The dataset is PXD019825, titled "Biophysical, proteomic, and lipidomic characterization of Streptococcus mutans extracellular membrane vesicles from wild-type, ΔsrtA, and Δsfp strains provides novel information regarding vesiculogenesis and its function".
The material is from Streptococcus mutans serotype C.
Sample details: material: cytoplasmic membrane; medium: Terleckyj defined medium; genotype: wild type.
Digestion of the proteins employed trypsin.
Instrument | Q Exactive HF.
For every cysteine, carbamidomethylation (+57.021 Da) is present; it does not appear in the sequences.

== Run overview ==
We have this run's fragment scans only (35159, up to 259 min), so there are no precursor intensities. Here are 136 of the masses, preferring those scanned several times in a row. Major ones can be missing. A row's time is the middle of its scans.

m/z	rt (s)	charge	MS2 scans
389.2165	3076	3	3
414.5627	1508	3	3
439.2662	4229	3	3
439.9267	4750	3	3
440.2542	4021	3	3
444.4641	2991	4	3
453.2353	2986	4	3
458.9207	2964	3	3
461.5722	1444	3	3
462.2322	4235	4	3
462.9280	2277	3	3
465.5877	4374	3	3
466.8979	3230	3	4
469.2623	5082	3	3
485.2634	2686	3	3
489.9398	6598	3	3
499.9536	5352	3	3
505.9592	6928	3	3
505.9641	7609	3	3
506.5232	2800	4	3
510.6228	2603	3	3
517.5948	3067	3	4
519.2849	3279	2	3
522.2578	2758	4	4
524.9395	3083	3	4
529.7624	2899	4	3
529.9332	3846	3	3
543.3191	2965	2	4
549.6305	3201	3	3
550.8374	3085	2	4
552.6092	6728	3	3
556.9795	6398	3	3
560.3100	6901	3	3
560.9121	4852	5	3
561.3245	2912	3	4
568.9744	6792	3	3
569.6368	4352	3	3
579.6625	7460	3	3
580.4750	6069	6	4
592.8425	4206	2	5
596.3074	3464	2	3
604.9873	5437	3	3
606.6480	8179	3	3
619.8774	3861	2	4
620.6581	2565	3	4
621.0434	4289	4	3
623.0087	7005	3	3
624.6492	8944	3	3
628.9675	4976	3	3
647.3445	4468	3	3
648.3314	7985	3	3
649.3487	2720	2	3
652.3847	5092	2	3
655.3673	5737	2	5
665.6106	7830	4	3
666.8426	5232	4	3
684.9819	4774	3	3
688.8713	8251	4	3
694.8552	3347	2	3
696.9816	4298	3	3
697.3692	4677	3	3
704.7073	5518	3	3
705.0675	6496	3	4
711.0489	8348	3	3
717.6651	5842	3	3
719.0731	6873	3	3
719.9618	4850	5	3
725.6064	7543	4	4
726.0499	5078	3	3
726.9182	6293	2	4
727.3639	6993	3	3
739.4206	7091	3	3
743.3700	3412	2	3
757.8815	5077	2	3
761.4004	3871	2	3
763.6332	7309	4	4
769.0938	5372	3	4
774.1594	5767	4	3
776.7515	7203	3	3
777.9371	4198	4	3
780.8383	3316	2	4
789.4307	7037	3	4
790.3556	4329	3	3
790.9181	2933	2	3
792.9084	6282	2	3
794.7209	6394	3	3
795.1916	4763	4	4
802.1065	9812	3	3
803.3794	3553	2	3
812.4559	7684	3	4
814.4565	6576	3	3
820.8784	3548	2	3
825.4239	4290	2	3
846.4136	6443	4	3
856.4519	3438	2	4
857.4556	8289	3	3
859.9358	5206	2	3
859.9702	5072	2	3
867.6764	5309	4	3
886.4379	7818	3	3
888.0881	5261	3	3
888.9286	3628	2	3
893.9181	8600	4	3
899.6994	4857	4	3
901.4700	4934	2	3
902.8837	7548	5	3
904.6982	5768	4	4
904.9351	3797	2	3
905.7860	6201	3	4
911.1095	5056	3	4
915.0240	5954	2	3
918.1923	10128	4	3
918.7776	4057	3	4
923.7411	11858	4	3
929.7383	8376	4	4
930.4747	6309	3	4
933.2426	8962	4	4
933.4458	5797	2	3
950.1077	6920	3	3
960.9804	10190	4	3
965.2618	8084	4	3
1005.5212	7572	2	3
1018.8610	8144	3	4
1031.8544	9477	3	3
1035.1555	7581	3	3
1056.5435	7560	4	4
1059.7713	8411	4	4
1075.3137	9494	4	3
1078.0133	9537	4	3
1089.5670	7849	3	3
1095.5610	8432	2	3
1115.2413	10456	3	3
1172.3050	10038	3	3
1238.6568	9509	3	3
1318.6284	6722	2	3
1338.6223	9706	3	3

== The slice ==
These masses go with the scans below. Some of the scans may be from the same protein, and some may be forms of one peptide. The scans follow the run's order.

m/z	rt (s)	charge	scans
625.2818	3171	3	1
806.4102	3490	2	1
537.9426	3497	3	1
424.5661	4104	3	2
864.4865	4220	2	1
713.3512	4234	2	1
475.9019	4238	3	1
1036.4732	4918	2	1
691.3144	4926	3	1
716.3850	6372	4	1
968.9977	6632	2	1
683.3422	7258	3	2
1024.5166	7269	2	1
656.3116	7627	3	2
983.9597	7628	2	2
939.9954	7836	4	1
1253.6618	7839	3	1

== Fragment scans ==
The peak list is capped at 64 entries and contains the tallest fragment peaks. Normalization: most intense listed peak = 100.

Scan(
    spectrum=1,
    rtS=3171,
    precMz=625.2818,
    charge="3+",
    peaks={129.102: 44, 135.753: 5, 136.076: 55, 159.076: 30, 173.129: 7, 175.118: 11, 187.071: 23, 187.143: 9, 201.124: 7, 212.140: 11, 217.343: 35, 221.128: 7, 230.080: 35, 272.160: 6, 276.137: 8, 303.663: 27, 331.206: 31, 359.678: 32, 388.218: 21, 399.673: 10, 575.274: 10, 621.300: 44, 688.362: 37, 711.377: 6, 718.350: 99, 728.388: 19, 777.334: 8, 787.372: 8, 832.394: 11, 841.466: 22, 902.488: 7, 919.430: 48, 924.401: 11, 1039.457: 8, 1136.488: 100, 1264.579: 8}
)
Annotated peaks: 175.118 -> y1 +R | 331.206 -> y3 +GV | 575.274 -> y5 +ED | 777.334 -> y7 +SD | 924.401 -> y8 +F | 1136.488 -> y10 +PD | 1264.579 -> y11 +K | 187.071 -> b2 +DA | 159.076 -> a2 | 272.160 -> a3 | 136.076 -> Imm-Y
Suggested sequence: DAIYM[Oxidation]KPDFSDEDGVR (0.99)
From: ATP-binding cassette domain-containing protein (IGS65_007565, A0AAX1K2G8)

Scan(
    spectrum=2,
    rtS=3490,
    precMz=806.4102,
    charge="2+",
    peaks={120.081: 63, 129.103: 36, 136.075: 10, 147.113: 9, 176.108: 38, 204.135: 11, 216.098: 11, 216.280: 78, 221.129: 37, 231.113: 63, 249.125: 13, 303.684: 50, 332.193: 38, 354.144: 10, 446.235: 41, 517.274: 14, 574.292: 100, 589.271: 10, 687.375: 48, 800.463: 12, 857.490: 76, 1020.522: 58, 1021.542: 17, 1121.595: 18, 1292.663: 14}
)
Annotated peaks: 147.113 -> y1 +K | 204.135 -> y2 +G | 332.193 -> y4 +GA | 446.235 -> y5 +N | 517.274 -> y6 +A | 574.292 -> y7 +G | 687.375 -> y8 +I | 800.463 -> y9 +L | 857.490 -> y10 +G | 1121.595 -> y12 +TY | 1292.663 -> y14 +GN | 249.125 -> b2 +FT | 129.103 -> y1-H2O | 231.113 -> b2-H2O | 1020.522 -> b10-H2O | 221.129 -> a2 | 216.098 -> internal NT | 120.081 -> Imm-F | 136.075 -> Imm-Y
Suggested sequence: FTAGNTYGLIGANGAGK (0.99)
From: ATP-binding cassette domain-containing protein (IGS65_007565, A0AAX1K2G8)

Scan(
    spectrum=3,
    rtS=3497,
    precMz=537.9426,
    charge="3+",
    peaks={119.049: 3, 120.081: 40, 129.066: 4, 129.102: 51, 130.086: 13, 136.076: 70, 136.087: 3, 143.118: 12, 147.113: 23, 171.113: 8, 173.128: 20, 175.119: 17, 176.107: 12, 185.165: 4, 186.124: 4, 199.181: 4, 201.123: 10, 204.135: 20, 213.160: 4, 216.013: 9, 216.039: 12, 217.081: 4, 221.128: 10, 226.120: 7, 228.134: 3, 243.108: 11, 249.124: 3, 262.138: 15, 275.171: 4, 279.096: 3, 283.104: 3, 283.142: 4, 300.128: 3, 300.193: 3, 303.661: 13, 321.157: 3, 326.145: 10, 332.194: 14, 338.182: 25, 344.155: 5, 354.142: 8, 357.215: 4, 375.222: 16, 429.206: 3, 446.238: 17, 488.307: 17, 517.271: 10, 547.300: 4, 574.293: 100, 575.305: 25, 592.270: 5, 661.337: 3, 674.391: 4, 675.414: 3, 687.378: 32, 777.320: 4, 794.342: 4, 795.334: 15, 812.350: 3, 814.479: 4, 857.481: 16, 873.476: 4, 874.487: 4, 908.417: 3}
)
Same neutral mass as scan 2, at another charge and at about the same time. Shared peaks include that scan's y1, y2, y4, y5, y6, y7, y8 and y10.
Annotated peaks: 147.113 -> y1 +K | 204.135 -> y2 +G | 275.171 -> y3 +A | 332.194 -> y4 +G | 446.238 -> y5 +N | 517.271 -> y6 +A | 574.293 -> y7 +G | 687.378 -> y8 +I | 857.481 -> y10 +GL | 249.124 -> b2 +FT | 592.270 -> b6 | 812.350 -> b8 +YG | 129.102 -> y1-H2O | 130.086 -> y1-NH3 | 186.124 -> y2-H2O | 429.206 -> y5-NH3 | 794.342 -> b8-H2O | 795.334 -> b8-NH3 | 908.417 -> b9-NH3 | 221.128 -> a2 | 129.066 -> internal AG | 143.118 -> internal GL-CO | 171.113 -> internal GL | 243.108 -> internal AGN | 300.128 -> internal GANG | 344.155 -> internal TAGN | 120.081 -> Imm-F | 136.076 -> Imm-Y
Suggested sequence: FTAGNTYGLIGANGAGK (0.99)
From: ATP-binding cassette domain-containing protein (IGS65_007565, A0AAX1K2G8)

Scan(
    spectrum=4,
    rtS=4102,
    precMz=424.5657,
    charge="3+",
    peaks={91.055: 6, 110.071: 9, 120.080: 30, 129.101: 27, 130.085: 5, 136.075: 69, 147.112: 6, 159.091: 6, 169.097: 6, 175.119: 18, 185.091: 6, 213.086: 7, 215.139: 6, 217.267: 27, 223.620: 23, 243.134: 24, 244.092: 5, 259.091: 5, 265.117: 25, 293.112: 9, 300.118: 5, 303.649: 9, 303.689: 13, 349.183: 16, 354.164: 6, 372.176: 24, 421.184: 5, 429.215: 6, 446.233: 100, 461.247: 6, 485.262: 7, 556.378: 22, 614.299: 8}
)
Annotated peaks: 175.119 -> y1 +R | 349.183 -> y3 +SS | 446.233 -> y4 +P | 223.620 -> y4++ | 243.134 -> b2 +IE | 485.262 -> b4 +LE | 614.299 -> b5 +E | 429.215 -> y4-NH3 | 215.139 -> a2 | 354.164 -> internal ELE-H2O | 372.176 -> internal ELE
Suggested sequence: IELEEIVPSSR (0.98)
From: ATP-binding cassette domain-containing protein (IGS65_007565, A0AAX1K2G8)

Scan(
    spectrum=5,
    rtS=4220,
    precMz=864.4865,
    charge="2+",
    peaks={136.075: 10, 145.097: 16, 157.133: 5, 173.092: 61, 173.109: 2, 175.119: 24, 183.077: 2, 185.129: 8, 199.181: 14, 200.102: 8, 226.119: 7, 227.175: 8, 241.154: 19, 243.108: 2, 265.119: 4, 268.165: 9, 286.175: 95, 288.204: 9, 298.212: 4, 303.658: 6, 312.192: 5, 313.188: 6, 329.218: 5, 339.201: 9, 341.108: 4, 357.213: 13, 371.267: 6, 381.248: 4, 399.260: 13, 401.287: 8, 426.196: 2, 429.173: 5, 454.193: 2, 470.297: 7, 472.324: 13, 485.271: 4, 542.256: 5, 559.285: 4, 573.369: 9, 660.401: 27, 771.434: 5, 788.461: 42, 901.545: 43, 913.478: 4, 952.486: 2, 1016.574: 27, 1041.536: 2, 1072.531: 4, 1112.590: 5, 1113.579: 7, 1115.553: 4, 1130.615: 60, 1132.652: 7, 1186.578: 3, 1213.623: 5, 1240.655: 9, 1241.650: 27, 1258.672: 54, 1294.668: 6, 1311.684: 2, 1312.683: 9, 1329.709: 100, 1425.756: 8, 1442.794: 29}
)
Annotated peaks: 175.119 -> y1 +R | 288.204 -> y2 +I | 401.287 -> y3 +L | 472.324 -> y4 +A | 573.369 -> y5 +T | 660.401 -> y6 +S | 788.461 -> y7 +Q | 901.545 -> y8 +I | 1016.574 -> y9 +D | 1130.615 -> y10 +N | 1258.672 -> y11 +Q | 1329.709 -> y12 +A | 1442.794 -> y13 +I | 173.092 -> b2 +TA | 286.175 -> b3 +I | 399.260 -> b4 +I | 470.297 -> b5 +A | 771.434 -> y7-NH3 | 1113.579 -> y10-NH3 | 1240.655 -> y11-H2O | 1241.650 -> y11-NH3 | 1312.683 -> y12-NH3 | 1425.756 -> y13-NH3 | 268.165 -> b3-H2O | 381.248 -> b4-H2O | 145.097 -> a2 | 371.267 -> a4 | 157.133 -> internal AI-CO | 185.129 -> internal AI | 199.181 -> internal II-CO | 200.102 -> internal AQ | 227.175 -> internal II | 243.108 -> internal QN | 298.212 -> internal AII | 313.188 -> internal IAQ | 429.173 -> internal AQND
Suggested sequence: TAIIAQNDIQSTALIR (0.99)
From: ATP-binding cassette domain-containing protein (IGS65_007565, A0AAX1K2G8)

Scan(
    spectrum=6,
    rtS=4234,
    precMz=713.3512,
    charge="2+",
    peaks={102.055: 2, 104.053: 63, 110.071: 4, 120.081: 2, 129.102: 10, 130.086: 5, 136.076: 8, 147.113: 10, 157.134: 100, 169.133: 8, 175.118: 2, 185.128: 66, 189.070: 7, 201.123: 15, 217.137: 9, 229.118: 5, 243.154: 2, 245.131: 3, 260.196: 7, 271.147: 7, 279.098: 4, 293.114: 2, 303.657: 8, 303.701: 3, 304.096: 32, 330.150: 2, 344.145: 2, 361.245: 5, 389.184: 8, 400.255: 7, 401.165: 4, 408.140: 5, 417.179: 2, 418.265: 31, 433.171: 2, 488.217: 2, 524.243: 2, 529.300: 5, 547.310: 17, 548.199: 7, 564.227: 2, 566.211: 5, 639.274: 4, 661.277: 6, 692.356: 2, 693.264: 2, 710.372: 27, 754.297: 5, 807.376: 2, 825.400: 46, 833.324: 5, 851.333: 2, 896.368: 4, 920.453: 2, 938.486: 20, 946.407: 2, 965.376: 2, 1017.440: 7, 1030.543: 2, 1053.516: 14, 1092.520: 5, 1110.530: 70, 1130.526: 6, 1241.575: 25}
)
Annotated peaks: 147.113 -> y1 +K | 260.196 -> y2 +I | 361.245 -> y3 +T | 418.265 -> y4 +G | 547.310 -> y5 +E | 710.372 -> y6 +Y | 825.400 -> y7 +D | 938.486 -> y8 +I | 1053.516 -> y9 +D | 1110.530 -> y10 +G | 1241.575 -> y11 +M | 185.128 -> b2 +AL | 488.217 -> b5 +MGD | 129.102 -> y1-H2O | 130.086 -> y1-NH3 | 400.255 -> y4-H2O | 529.300 -> y5-H2O | 692.356 -> y6-H2O | 1092.520 -> y10-H2O | 157.134 -> a2 | 189.070 -> internal MG | 217.137 -> internal LM-CO | 245.131 -> internal LM | 279.098 -> internal DY | 293.114 -> internal YE | 304.096 -> internal MGD | 344.145 -> internal DID | 401.165 -> internal GDID | 408.140 -> internal DYE | 417.179 -> internal LMGD | 102.055 -> Imm-E | 104.053 -> Imm-M | 136.076 -> Imm-Y
Suggested sequence: ALMGDIDYEGTIK (0.99)
From: ATP-binding cassette domain-containing protein (IGS65_007565, A0AAX1K2G8)
Further peaks fit a co-eluting peptide: DLTDTDREAILAANDDYAR (3+, m/z 713.34): 175.118 -> y1 | 229.118 -> b2 | 524.243 -> y4 | 639.274 -> y5 | 946.407 -> b8 | 1130.526 -> b10

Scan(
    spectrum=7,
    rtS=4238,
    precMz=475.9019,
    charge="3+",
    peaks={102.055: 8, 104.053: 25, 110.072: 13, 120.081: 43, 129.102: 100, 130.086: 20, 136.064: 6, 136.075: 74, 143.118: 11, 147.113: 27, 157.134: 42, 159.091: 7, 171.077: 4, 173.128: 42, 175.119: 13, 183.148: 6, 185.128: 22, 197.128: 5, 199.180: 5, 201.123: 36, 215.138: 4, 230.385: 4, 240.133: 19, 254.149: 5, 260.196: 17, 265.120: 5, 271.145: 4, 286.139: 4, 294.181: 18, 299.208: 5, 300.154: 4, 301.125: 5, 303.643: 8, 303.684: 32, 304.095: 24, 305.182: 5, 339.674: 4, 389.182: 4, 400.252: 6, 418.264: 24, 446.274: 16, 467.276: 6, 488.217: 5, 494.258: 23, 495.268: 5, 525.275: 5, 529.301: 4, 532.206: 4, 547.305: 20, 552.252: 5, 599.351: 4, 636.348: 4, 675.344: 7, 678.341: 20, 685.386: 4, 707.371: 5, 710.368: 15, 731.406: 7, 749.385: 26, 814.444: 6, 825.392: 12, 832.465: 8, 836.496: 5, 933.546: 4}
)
Same neutral mass as scan 6, at another charge and at about the same time. Shared peaks include scan 6's b2, b5, y1, y2, y4, y5, y6 and y7.
Annotated peaks: 147.113 -> y1 +K | 260.196 -> y2 +I | 418.264 -> y4 +GT | 547.305 -> y5 +E | 710.368 -> y6 +Y | 825.392 -> y7 +D | 185.128 -> b2 +AL | 488.217 -> b5 +MGD | 129.102 -> y1-H2O | 130.086 -> y1-NH3 | 400.252 -> y4-H2O | 201.123 -> y4-NH3++ | 529.301 -> y5-H2O | 157.134 -> a2 | 286.139 -> internal GDI | 304.095 -> internal MGD | 102.055 -> Imm-E | 104.053 -> Imm-M | 136.075 -> Imm-Y
Suggested sequence: ALMGDIDYEGTIK (0.99)
From: ATP-binding cassette domain-containing protein (IGS65_007565, A0AAX1K2G8)

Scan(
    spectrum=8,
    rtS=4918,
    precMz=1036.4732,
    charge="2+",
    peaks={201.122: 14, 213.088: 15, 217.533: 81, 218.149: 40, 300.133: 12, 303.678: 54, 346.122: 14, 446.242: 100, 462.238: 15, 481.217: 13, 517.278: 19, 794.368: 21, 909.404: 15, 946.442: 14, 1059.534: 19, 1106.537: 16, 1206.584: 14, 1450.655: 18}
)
Annotated peaks: 218.149 -> y2 +AK | 946.442 -> y8 | 1059.534 -> y9 +L | 1206.584 -> y10 +F | 1450.655 -> y12 +DE | 201.122 -> a2 | 346.122 -> internal DET
Suggested sequence: IDETYDEFLENEEVQAK (0.90)
From: ATP-binding cassette domain-containing protein (IGS65_007565, A0AAX1K2G8)

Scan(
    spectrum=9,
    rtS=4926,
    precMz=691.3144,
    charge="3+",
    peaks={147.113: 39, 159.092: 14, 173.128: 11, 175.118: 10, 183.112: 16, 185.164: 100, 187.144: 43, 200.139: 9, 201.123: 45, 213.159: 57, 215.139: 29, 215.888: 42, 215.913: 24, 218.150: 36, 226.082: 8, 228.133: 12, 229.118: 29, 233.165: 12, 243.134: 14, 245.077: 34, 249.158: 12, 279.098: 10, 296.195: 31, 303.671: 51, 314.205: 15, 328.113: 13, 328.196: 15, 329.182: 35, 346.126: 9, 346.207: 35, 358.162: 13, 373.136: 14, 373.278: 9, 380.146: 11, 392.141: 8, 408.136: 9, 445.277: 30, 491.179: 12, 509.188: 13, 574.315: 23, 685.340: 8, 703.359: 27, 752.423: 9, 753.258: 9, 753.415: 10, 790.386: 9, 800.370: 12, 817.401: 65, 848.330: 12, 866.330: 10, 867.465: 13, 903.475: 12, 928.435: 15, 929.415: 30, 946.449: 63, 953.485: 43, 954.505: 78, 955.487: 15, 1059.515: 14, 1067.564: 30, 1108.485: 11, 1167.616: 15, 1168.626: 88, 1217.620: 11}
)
The same neutral mass as scan 8, at another charge and at about the same time. Recurring here: scan 8's y2, y8 and y9.
Annotated peaks: 147.113 -> y1 +K | 218.150 -> y2 +A | 346.207 -> y3 +Q | 445.277 -> y4 +V | 574.315 -> y5 +E | 703.359 -> y6 +E | 817.401 -> y7 +N | 946.449 -> y8 +E | 1059.515 -> y9 +L | 229.118 -> b2 +ID | 358.162 -> b3 +E | 866.330 -> b7 | 200.139 -> y2-H2O | 328.196 -> y3-H2O | 329.182 -> y3-NH3 | 685.340 -> y6-H2O | 800.370 -> y7-NH3 | 928.435 -> y8-H2O | 929.415 -> y8-NH3 | 848.330 -> b7-H2O | 1108.485 -> b9-H2O | 201.123 -> a2 | 328.113 -> internal DET-H2O | 346.126 -> internal DET | 373.136 -> internal ENE | 380.146 -> internal TYD | 509.188 -> internal DETY
Suggested sequence: IDETYDEFLENEEVQAK (0.99)
From: ATP-binding cassette domain-containing protein (IGS65_007565, A0AAX1K2G8)

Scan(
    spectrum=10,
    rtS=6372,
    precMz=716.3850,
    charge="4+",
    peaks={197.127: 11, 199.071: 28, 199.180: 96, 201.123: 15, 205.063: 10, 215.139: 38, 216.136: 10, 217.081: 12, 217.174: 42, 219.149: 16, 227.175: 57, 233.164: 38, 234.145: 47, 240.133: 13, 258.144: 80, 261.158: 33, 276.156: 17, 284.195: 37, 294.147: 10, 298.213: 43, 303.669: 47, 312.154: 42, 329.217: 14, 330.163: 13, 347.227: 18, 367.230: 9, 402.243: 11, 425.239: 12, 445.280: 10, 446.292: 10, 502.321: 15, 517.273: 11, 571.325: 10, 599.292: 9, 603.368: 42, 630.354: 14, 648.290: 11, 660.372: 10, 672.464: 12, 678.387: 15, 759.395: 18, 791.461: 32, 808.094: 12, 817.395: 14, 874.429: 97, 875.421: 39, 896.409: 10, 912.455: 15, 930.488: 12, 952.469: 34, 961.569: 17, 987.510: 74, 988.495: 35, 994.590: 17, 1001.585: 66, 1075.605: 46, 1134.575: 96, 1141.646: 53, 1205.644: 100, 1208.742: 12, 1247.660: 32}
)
Annotated peaks: 234.145 -> y2 +SK | 347.227 -> y3 +I | 446.292 -> y4 +V | 672.464 -> y6 +IL | 994.590 -> y9 +ANH | 1208.742 -> y11 +TL | 217.081 -> b2 +ES | 330.163 -> b3 +I | 216.136 -> y2-H2O | 329.217 -> y3-H2O | 215.139 -> y4-NH3++ | 199.071 -> b2-H2O | 312.154 -> b3-H2O | 425.239 -> b4-H2O
Suggested sequence: ESIIFASHDHEFIQTLANHILVISK (0.90)
From: ATP-binding cassette domain-containing protein (IGS65_007565, A0AAX1K2G8)
Further peaks fit a co-eluting peptide: ILGM[Oxidation]GDLLTLIEK (2+, m/z 716.41): 227.175 -> b2 | 276.156 -> y2 | 284.195 -> b3 | 502.321 -> y4 | 603.368 -> y5 | 930.488 -> b9 | 1001.585 -> y9 | 1205.644 -> y11

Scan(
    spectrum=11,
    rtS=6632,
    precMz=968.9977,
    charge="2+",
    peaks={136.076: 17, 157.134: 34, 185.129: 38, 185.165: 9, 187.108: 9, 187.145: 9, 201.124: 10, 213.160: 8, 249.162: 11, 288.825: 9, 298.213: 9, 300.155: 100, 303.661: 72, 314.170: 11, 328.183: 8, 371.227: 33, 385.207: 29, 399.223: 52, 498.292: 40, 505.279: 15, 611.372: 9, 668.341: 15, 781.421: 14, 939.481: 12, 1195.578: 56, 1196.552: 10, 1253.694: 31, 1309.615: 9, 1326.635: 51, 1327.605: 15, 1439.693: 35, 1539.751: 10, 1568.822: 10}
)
Annotated peaks: 505.279 -> y4 | 668.341 -> y5 +Y | 781.421 -> y6 +L | 1195.578 -> y10 | 1439.693 -> y12 +IM | 185.129 -> b2 +AI | 300.155 -> b3 +D | 399.223 -> b4 +V | 498.292 -> b5 +V | 611.372 -> b6 +I | 157.134 -> a2 | 371.227 -> a4 | 185.165 -> internal VI-CO | 213.160 -> internal VI | 314.170 -> internal DVV | 328.183 -> internal IDV | 136.076 -> Imm-Y
Suggested sequence: AIDVVIMGNQDLYNIMK (0.99)
From: ATP-binding cassette domain-containing protein (IGS65_007565, A0AAX1K2G8)

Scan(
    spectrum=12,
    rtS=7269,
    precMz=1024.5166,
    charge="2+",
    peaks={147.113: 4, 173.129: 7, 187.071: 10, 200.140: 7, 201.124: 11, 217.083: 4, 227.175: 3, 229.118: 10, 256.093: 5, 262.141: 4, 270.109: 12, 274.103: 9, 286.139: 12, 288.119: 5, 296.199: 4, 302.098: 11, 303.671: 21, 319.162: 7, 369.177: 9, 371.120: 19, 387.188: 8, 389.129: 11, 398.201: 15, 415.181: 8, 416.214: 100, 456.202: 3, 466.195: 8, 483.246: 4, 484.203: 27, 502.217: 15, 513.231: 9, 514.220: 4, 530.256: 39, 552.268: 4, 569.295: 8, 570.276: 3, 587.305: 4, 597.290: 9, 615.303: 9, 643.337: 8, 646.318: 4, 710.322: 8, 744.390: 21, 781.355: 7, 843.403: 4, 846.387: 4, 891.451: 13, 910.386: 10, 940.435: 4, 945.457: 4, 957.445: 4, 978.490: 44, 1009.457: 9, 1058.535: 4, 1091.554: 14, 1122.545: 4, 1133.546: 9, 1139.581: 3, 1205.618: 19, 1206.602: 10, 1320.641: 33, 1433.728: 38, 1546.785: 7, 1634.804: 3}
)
Annotated peaks: 147.113 -> y1 +K | 262.141 -> y2 +D | 319.162 -> y3 +G | 416.214 -> y4 +P | 530.256 -> y5 +N | 643.337 -> y6 +L | 744.390 -> y7 +T | 891.451 -> y8 +F | 978.490 -> y9 +S | 1091.554 -> y10 +I | 1205.618 -> y11 +N | 1320.641 -> y12 +D | 1433.728 -> y13 +L | 1546.785 -> y14 +I | 229.118 -> b2 +ID | 286.139 -> b3 +G | 415.181 -> b4 +E | 502.217 -> b5 +S | 615.303 -> b6 +I | 843.403 -> b8 +LD | 957.445 -> b9 +N | 398.201 -> y4-H2O | 513.231 -> y5-NH3 | 484.203 -> b5-H2O | 597.290 -> b6-H2O | 940.435 -> b9-NH3 | 201.124 -> a2 | 387.188 -> a4 | 587.305 -> a6 | 187.071 -> internal GE | 217.083 -> internal ES | 256.093 -> internal GES-H2O | 270.109 -> internal PGD | 274.103 -> internal GES | 302.098 -> internal DGE | 389.129 -> internal DGES
Suggested sequence: IDGESILDNISFTLNPGDK (0.99)
From: ATP-binding cassette domain-containing protein (IGS65_007565, A0AAX1K2G8)
Further peaks fit a co-eluting peptide: LLNQVIAENLVDPETGEILVEAGTEM[Oxidation]TR (3+, m/z 1024.19): 227.175 -> b2 | 781.355 -> y7 | 910.386 -> y8 | 1009.457 -> y9 | 1122.545 -> y10

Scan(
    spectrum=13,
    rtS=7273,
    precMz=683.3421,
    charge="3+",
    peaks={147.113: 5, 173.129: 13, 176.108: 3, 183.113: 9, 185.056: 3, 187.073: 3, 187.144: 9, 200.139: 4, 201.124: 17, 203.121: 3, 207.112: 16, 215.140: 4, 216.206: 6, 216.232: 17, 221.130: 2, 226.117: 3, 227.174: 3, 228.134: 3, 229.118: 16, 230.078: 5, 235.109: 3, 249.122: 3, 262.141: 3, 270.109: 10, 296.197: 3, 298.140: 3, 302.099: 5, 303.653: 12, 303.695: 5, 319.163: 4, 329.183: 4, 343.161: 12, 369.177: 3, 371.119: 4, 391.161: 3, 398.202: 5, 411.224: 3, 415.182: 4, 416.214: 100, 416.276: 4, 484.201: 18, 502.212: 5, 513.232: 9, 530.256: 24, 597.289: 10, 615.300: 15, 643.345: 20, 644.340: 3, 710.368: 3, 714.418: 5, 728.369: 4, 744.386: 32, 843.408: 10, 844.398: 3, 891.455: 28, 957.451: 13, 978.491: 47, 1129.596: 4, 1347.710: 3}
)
The same neutral mass as scan 12, at another charge and at about the same time. Recurring here: that scan's y2, y3, y4, y5, y6, y7, y8 and y9.
Annotated peaks: 147.113 -> y1 +K | 262.141 -> y2 +D | 319.163 -> y3 +G | 416.214 -> y4 +P | 530.256 -> y5 +N | 643.345 -> y6 +L | 744.386 -> y7 +T | 891.455 -> y8 +F | 978.491 -> y9 +S | 229.118 -> b2 +ID | 415.182 -> b4 +GE | 502.212 -> b5 +S | 615.300 -> b6 +I | 843.408 -> b8 +LD | 957.451 -> b9 +N | 398.202 -> y4-H2O | 513.232 -> y5-NH3 | 484.201 -> b5-H2O | 597.289 -> b6-H2O | 710.368 -> b7-H2O | 201.124 -> a2 | 187.073 -> internal GE | 187.144 -> internal TL-CO | 200.139 -> internal NI-CO | 207.112 -> internal SF-CO | 215.140 -> internal TL | 221.130 -> internal FT-CO | 227.174 -> internal IL | 228.134 -> internal NI | 230.078 -> internal DN | 235.109 -> internal SF | 249.122 -> internal FT | 270.109 -> internal PGD | 302.099 -> internal DGE | 329.183 -> internal TLN | 343.161 -> internal LDN
Suggested sequence: IDGESILDNISFTLNPGDK (0.99)
From: ATP-binding cassette domain-containing protein (IGS65_007565, A0AAX1K2G8)

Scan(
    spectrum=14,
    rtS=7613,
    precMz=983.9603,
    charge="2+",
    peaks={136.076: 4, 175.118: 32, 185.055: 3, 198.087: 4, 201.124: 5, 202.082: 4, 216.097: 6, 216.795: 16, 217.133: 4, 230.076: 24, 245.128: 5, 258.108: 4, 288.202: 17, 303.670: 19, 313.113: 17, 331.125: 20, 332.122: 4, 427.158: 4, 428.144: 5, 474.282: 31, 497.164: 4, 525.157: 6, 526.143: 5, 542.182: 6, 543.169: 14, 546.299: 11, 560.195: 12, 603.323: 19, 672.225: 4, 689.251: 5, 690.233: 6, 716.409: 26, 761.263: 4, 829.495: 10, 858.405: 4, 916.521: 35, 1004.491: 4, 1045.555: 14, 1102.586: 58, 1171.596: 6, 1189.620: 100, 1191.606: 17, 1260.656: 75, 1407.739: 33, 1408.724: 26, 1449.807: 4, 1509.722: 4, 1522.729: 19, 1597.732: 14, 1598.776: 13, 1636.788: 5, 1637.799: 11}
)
Annotated peaks: 175.118 -> y1 +R | 288.202 -> y2 +I | 474.282 -> y3 +W | 603.323 -> y4 +E | 716.409 -> y5 +L | 829.495 -> y6 +I | 916.521 -> y7 +S | 1045.555 -> y8 +E | 1102.586 -> y9 +G | 1189.620 -> y10 +S | 1260.656 -> y11 +A | 1407.739 -> y12 +F | 1522.729 -> y13 +D | 1636.788 -> y14 +N | 230.076 -> b2 +DN | 331.125 -> b3 +T | 560.195 -> b5 +ND | 1171.596 -> y10-H2O | 313.113 -> b3-H2O | 427.158 -> b4-H2O | 428.144 -> b4-NH3 | 542.182 -> b5-H2O | 543.169 -> b5-NH3 | 689.251 -> b6-H2O | 690.233 -> b6-NH3 | 761.263 -> b7-NH3 | 202.082 -> a2 | 198.087 -> internal NT-H2O | 201.124 -> internal SI | 216.097 -> internal NT
Suggested sequence: DNTNDFASGESILEWIR (0.99)
From: ATP-binding cassette domain-containing protein (IGS65_007565, A0AAX1K2G8)

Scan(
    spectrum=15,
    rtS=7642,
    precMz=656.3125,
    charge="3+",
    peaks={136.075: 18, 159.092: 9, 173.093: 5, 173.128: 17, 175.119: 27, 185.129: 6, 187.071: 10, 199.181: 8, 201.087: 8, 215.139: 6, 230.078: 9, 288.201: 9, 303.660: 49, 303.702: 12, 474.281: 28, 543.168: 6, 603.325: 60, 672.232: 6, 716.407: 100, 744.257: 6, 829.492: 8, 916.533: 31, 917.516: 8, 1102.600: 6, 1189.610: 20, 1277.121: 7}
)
Same neutral mass as scan 14, in a different charge state and at about the same time. Shared peaks include that scan's y2, y3, y4, y5, y6, y7, y9 and y10.
Annotated peaks: 175.119 -> y1 +R | 288.201 -> y2 +I | 474.281 -> y3 +W | 603.325 -> y4 +E | 716.407 -> y5 +L | 829.492 -> y6 +I | 916.533 -> y7 +S | 1102.600 -> y9 +GE | 1189.610 -> y10 +S | 230.078 -> b2 +DN | 543.168 -> b5-NH3 | 187.071 -> internal GE | 159.092 -> Imm-W
Suggested sequence: DNTNDFASGESILEWIR (0.99)
From: ATP-binding cassette domain-containing protein (IGS65_007565, A0AAX1K2G8)

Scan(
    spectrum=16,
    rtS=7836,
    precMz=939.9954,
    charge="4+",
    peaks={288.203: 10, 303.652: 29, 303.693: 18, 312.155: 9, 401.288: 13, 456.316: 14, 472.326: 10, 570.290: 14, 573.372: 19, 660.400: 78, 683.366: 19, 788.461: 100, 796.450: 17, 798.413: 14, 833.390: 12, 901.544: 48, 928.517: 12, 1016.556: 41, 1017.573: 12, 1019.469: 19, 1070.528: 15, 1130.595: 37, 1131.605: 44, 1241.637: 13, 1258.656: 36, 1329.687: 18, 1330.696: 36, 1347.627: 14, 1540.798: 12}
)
Against scan 5, this peptide measures about 2028.99 Da heavier. The peaks in common include that scan's y5, y6, y7, y8, y9, y10, y11 and y12.
Annotated peaks: 288.203 -> y2 +IR | 401.288 -> y3 +L | 472.326 -> y4 +A | 573.372 -> y5 +T | 660.400 -> y6 +S | 788.461 -> y7 +Q | 901.544 -> y8 +I | 1016.556 -> y9 +D | 1130.595 -> y10 +N | 1258.656 -> y11 +Q | 1329.687 -> y12 +A | 928.517 -> y17++ | 1070.528 -> b10 | 1241.637 -> y11-NH3 | 1540.798 -> b29-NH3++ | 1131.605 -> y10 13C
Suggested sequence: IDGESILDNISFTLNPGDKTAIIAQNDIQSTALIR (0.90)
From: ATP-binding cassette domain-containing protein (IGS65_007565, A0AAX1K2G8)

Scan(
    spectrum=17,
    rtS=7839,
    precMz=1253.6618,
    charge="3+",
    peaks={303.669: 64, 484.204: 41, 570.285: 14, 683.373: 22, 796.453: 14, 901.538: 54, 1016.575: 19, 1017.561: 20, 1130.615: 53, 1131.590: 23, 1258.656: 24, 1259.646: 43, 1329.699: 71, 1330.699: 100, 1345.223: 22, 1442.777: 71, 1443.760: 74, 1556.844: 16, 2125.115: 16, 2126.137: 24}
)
Annotated peaks: 901.538 -> y8 | 1016.575 -> y9 +D | 1131.590 -> y10 +N[Deamidated] | 1259.646 -> y11 +Q | 1330.699 -> y12 +A | 1443.760 -> y13 +I | 1556.844 -> y14 +I | 2126.137 -> y20 | 484.204 -> b5-H2O | 570.285 -> internal PGDKTA
Suggested sequence: IDGESILDNISFTLNPGDKTAIIAQN[Deamidated]DIQSTALIR picked at isotope +1 (0.30) or IDGESILDNISFTLNPGDKTAIIAQNDIQSTALIR picked at isotope +2 (0.20)
A deamidated peptide is hard to tell from a heavier isotope of the unmodified one.
From: ATP-binding cassette domain-containing protein (IGS65_007565, A0AAX1K2G8), if the peptide is right

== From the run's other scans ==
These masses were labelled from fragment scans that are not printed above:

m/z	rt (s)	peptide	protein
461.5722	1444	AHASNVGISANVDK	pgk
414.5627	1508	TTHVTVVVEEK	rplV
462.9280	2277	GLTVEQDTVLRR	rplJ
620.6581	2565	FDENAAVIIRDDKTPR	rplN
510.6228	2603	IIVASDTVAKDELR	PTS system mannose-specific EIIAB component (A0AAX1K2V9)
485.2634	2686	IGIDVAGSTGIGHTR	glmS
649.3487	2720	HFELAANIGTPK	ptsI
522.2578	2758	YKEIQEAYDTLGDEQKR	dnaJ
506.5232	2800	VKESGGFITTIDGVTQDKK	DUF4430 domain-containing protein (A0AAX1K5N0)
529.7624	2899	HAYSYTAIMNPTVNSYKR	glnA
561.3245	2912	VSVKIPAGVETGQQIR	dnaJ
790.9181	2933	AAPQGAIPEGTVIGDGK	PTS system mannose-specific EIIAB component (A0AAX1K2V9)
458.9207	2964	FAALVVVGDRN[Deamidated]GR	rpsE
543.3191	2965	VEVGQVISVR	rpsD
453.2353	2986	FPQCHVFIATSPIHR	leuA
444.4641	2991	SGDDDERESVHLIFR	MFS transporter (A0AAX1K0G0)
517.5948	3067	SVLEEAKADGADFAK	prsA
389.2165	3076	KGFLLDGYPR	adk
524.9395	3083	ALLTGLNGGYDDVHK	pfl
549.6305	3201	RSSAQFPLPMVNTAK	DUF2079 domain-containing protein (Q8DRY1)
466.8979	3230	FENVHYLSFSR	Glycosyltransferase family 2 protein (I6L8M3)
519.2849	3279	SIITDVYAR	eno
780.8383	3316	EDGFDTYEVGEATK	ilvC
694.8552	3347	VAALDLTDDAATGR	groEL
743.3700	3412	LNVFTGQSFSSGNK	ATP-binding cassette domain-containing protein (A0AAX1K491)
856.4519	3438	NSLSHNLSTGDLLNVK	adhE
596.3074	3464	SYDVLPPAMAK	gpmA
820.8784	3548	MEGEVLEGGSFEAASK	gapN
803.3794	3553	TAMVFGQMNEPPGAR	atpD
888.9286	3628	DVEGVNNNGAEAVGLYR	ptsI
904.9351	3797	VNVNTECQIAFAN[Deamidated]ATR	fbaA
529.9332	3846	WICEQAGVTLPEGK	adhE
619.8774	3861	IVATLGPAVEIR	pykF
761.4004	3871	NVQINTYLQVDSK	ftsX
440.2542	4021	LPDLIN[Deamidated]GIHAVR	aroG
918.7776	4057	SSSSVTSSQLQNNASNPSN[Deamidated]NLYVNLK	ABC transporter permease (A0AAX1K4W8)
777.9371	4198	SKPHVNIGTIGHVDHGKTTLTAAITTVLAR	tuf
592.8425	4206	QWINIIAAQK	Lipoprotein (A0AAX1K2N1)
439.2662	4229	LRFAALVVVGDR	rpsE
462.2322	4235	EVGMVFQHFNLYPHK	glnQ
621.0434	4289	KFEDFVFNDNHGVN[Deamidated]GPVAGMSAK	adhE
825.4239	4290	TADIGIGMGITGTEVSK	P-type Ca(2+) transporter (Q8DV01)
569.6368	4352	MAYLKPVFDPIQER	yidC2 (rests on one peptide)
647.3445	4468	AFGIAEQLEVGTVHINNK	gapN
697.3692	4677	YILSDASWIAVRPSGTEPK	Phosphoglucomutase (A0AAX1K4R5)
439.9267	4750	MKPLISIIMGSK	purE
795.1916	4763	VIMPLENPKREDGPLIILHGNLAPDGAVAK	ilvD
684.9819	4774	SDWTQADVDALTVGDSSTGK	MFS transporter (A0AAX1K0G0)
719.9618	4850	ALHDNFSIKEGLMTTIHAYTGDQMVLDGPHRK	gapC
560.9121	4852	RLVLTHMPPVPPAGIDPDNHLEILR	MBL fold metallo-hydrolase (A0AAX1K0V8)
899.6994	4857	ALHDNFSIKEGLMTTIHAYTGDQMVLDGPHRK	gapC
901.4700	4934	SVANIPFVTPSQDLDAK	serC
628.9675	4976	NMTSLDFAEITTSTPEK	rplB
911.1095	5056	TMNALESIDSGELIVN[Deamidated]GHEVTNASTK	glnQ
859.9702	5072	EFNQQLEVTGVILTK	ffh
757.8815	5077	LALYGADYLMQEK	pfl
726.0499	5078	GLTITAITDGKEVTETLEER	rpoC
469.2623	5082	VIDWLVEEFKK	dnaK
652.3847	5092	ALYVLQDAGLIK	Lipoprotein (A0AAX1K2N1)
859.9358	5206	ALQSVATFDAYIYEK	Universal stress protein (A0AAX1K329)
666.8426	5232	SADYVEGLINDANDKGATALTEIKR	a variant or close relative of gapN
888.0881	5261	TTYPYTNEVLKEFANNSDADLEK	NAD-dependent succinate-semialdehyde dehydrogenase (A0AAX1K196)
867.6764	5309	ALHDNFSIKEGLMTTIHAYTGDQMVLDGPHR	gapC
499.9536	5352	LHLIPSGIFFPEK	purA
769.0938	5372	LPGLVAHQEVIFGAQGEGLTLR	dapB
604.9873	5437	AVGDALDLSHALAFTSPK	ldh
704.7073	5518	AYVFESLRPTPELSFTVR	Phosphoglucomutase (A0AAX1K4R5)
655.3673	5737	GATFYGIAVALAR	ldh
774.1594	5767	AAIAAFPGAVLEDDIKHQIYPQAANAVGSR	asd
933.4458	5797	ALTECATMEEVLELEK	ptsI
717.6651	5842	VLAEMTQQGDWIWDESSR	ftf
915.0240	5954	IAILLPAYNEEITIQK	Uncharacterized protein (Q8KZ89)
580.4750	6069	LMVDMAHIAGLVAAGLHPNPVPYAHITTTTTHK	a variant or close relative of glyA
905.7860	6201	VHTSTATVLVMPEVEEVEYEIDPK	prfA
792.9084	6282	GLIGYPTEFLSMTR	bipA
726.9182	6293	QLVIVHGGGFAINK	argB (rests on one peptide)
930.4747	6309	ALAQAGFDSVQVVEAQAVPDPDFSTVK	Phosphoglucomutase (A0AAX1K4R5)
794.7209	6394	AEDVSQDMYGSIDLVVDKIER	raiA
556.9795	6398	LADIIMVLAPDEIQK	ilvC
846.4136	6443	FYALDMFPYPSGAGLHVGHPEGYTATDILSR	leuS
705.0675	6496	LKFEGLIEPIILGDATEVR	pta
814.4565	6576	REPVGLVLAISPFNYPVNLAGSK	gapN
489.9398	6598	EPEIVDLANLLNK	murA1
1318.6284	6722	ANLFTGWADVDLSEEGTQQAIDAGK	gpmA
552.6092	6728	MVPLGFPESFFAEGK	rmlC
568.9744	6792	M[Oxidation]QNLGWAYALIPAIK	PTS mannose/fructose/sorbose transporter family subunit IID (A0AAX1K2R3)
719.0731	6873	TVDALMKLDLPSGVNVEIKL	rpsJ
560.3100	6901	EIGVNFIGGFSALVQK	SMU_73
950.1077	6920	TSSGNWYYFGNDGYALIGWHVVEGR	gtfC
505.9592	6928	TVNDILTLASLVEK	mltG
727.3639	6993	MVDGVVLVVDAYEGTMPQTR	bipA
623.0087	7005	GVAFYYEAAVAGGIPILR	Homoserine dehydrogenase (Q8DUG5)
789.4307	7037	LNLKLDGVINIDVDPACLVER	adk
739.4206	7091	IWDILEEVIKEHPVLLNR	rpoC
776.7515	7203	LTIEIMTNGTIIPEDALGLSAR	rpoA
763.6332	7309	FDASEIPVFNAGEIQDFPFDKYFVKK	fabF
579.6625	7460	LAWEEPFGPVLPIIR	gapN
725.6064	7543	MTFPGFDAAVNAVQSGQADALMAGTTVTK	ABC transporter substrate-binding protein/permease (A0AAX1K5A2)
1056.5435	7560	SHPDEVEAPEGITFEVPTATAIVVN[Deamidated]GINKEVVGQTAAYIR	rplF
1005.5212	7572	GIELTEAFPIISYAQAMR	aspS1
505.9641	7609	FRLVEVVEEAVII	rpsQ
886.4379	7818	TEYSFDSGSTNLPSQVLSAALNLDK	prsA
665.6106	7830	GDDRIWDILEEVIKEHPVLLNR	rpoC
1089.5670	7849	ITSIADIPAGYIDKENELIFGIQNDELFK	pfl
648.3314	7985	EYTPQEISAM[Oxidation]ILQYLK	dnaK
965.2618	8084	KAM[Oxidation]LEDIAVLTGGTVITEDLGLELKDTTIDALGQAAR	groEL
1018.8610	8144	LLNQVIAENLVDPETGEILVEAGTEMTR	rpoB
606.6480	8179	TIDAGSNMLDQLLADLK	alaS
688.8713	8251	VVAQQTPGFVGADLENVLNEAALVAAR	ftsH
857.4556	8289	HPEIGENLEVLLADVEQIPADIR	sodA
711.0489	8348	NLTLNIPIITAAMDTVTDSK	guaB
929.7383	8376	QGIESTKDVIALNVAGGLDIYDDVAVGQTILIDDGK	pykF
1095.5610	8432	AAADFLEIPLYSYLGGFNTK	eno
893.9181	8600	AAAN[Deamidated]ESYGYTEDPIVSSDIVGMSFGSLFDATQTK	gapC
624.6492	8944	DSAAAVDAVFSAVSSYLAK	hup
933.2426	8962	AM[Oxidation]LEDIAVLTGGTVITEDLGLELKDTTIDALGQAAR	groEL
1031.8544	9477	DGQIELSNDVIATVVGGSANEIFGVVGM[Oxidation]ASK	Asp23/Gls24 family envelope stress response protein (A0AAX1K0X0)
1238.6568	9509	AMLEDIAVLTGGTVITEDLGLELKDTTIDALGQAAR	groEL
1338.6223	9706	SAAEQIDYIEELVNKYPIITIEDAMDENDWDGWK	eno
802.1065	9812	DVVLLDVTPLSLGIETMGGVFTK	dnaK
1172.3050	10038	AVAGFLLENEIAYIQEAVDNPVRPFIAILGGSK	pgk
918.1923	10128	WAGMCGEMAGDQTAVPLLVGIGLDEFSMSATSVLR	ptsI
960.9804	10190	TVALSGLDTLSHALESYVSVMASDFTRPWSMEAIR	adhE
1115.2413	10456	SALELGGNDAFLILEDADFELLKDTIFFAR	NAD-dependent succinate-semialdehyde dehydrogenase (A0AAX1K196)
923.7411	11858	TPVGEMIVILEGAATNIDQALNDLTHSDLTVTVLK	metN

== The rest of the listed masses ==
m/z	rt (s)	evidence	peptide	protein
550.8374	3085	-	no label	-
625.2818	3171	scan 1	DAIYM[Oxidation]KPDFSDEDGVR	ATP-binding cassette domain-containing protein (A0AAX1K2G8)
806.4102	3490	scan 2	FTAGNTYGLIGANGAGK	ATP-binding cassette domain-containing protein (A0AAX1K2G8)
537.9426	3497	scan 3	FTAGNTYGLIGANGAGK	ATP-binding cassette domain-containing protein (A0AAX1K2G8)
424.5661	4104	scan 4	IELEEIVPSSR	ATP-binding cassette domain-containing protein (A0AAX1K2G8)
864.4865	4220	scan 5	TAIIAQNDIQSTALIR	ATP-binding cassette domain-containing protein (A0AAX1K2G8)
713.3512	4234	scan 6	ALMGDIDYEGTIK	ATP-binding cassette domain-containing protein (A0AAX1K2G8)
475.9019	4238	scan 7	ALMGDIDYEGTIK	ATP-binding cassette domain-containing protein (A0AAX1K2G8)
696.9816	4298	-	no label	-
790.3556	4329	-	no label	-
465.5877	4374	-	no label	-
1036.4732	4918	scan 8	IDETYDEFLENEEVQAK	ATP-binding cassette domain-containing protein (A0AAX1K2G8)
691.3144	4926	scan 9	IDETYDEFLENEEVQAK	ATP-binding cassette domain-containing protein (A0AAX1K2G8)
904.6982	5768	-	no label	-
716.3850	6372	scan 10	ESIIFASHDHEFIQTLANHILVISK	ATP-binding cassette domain-containing protein (A0AAX1K2G8)
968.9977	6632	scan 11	AIDVVIMGNQDLYNIMK	ATP-binding cassette domain-containing protein (A0AAX1K2G8)
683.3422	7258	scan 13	IDGESILDNISFTLNPGDK	ATP-binding cassette domain-containing protein (A0AAX1K2G8)
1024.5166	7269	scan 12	IDGESILDNISFTLNPGDK	ATP-binding cassette domain-containing protein (A0AAX1K2G8)
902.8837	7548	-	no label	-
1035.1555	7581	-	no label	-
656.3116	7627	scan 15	DNTNDFASGESILEWIR	ATP-binding cassette domain-containing protein (A0AAX1K2G8)
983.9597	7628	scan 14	DNTNDFASGESILEWIR	ATP-binding cassette domain-containing protein (A0AAX1K2G8)
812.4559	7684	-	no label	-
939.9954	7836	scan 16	IDGESILDNISFTLNPGDKTAIIAQNDIQSTALIR	ATP-binding cassette domain-containing protein (A0AAX1K2G8)
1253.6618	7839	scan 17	IDGESILDNISFTLNPGDKTAIIAQN[Deamidated]DIQSTALIR picked at isotope +1 (only a guess)	ATP-binding cassette domain-containing protein (A0AAX1K2G8), if the peptide is right
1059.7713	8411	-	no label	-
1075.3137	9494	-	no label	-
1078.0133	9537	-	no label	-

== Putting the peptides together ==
- Scans 1, 2, 3, 4, 5, 6, 7, 8, 9, 10, 11, 12, 13, 14, 15 and 16: 11 peptides of ATP-binding cassette domain-containing protein (IGS65_007565, A0AAX1K2G8). These scans cover residues 24-40, 81-97, 100-115, 292-302, 329-376, 389-405, 486-510 and 517-533 of its 539 residues. Scan 17 may belong here too.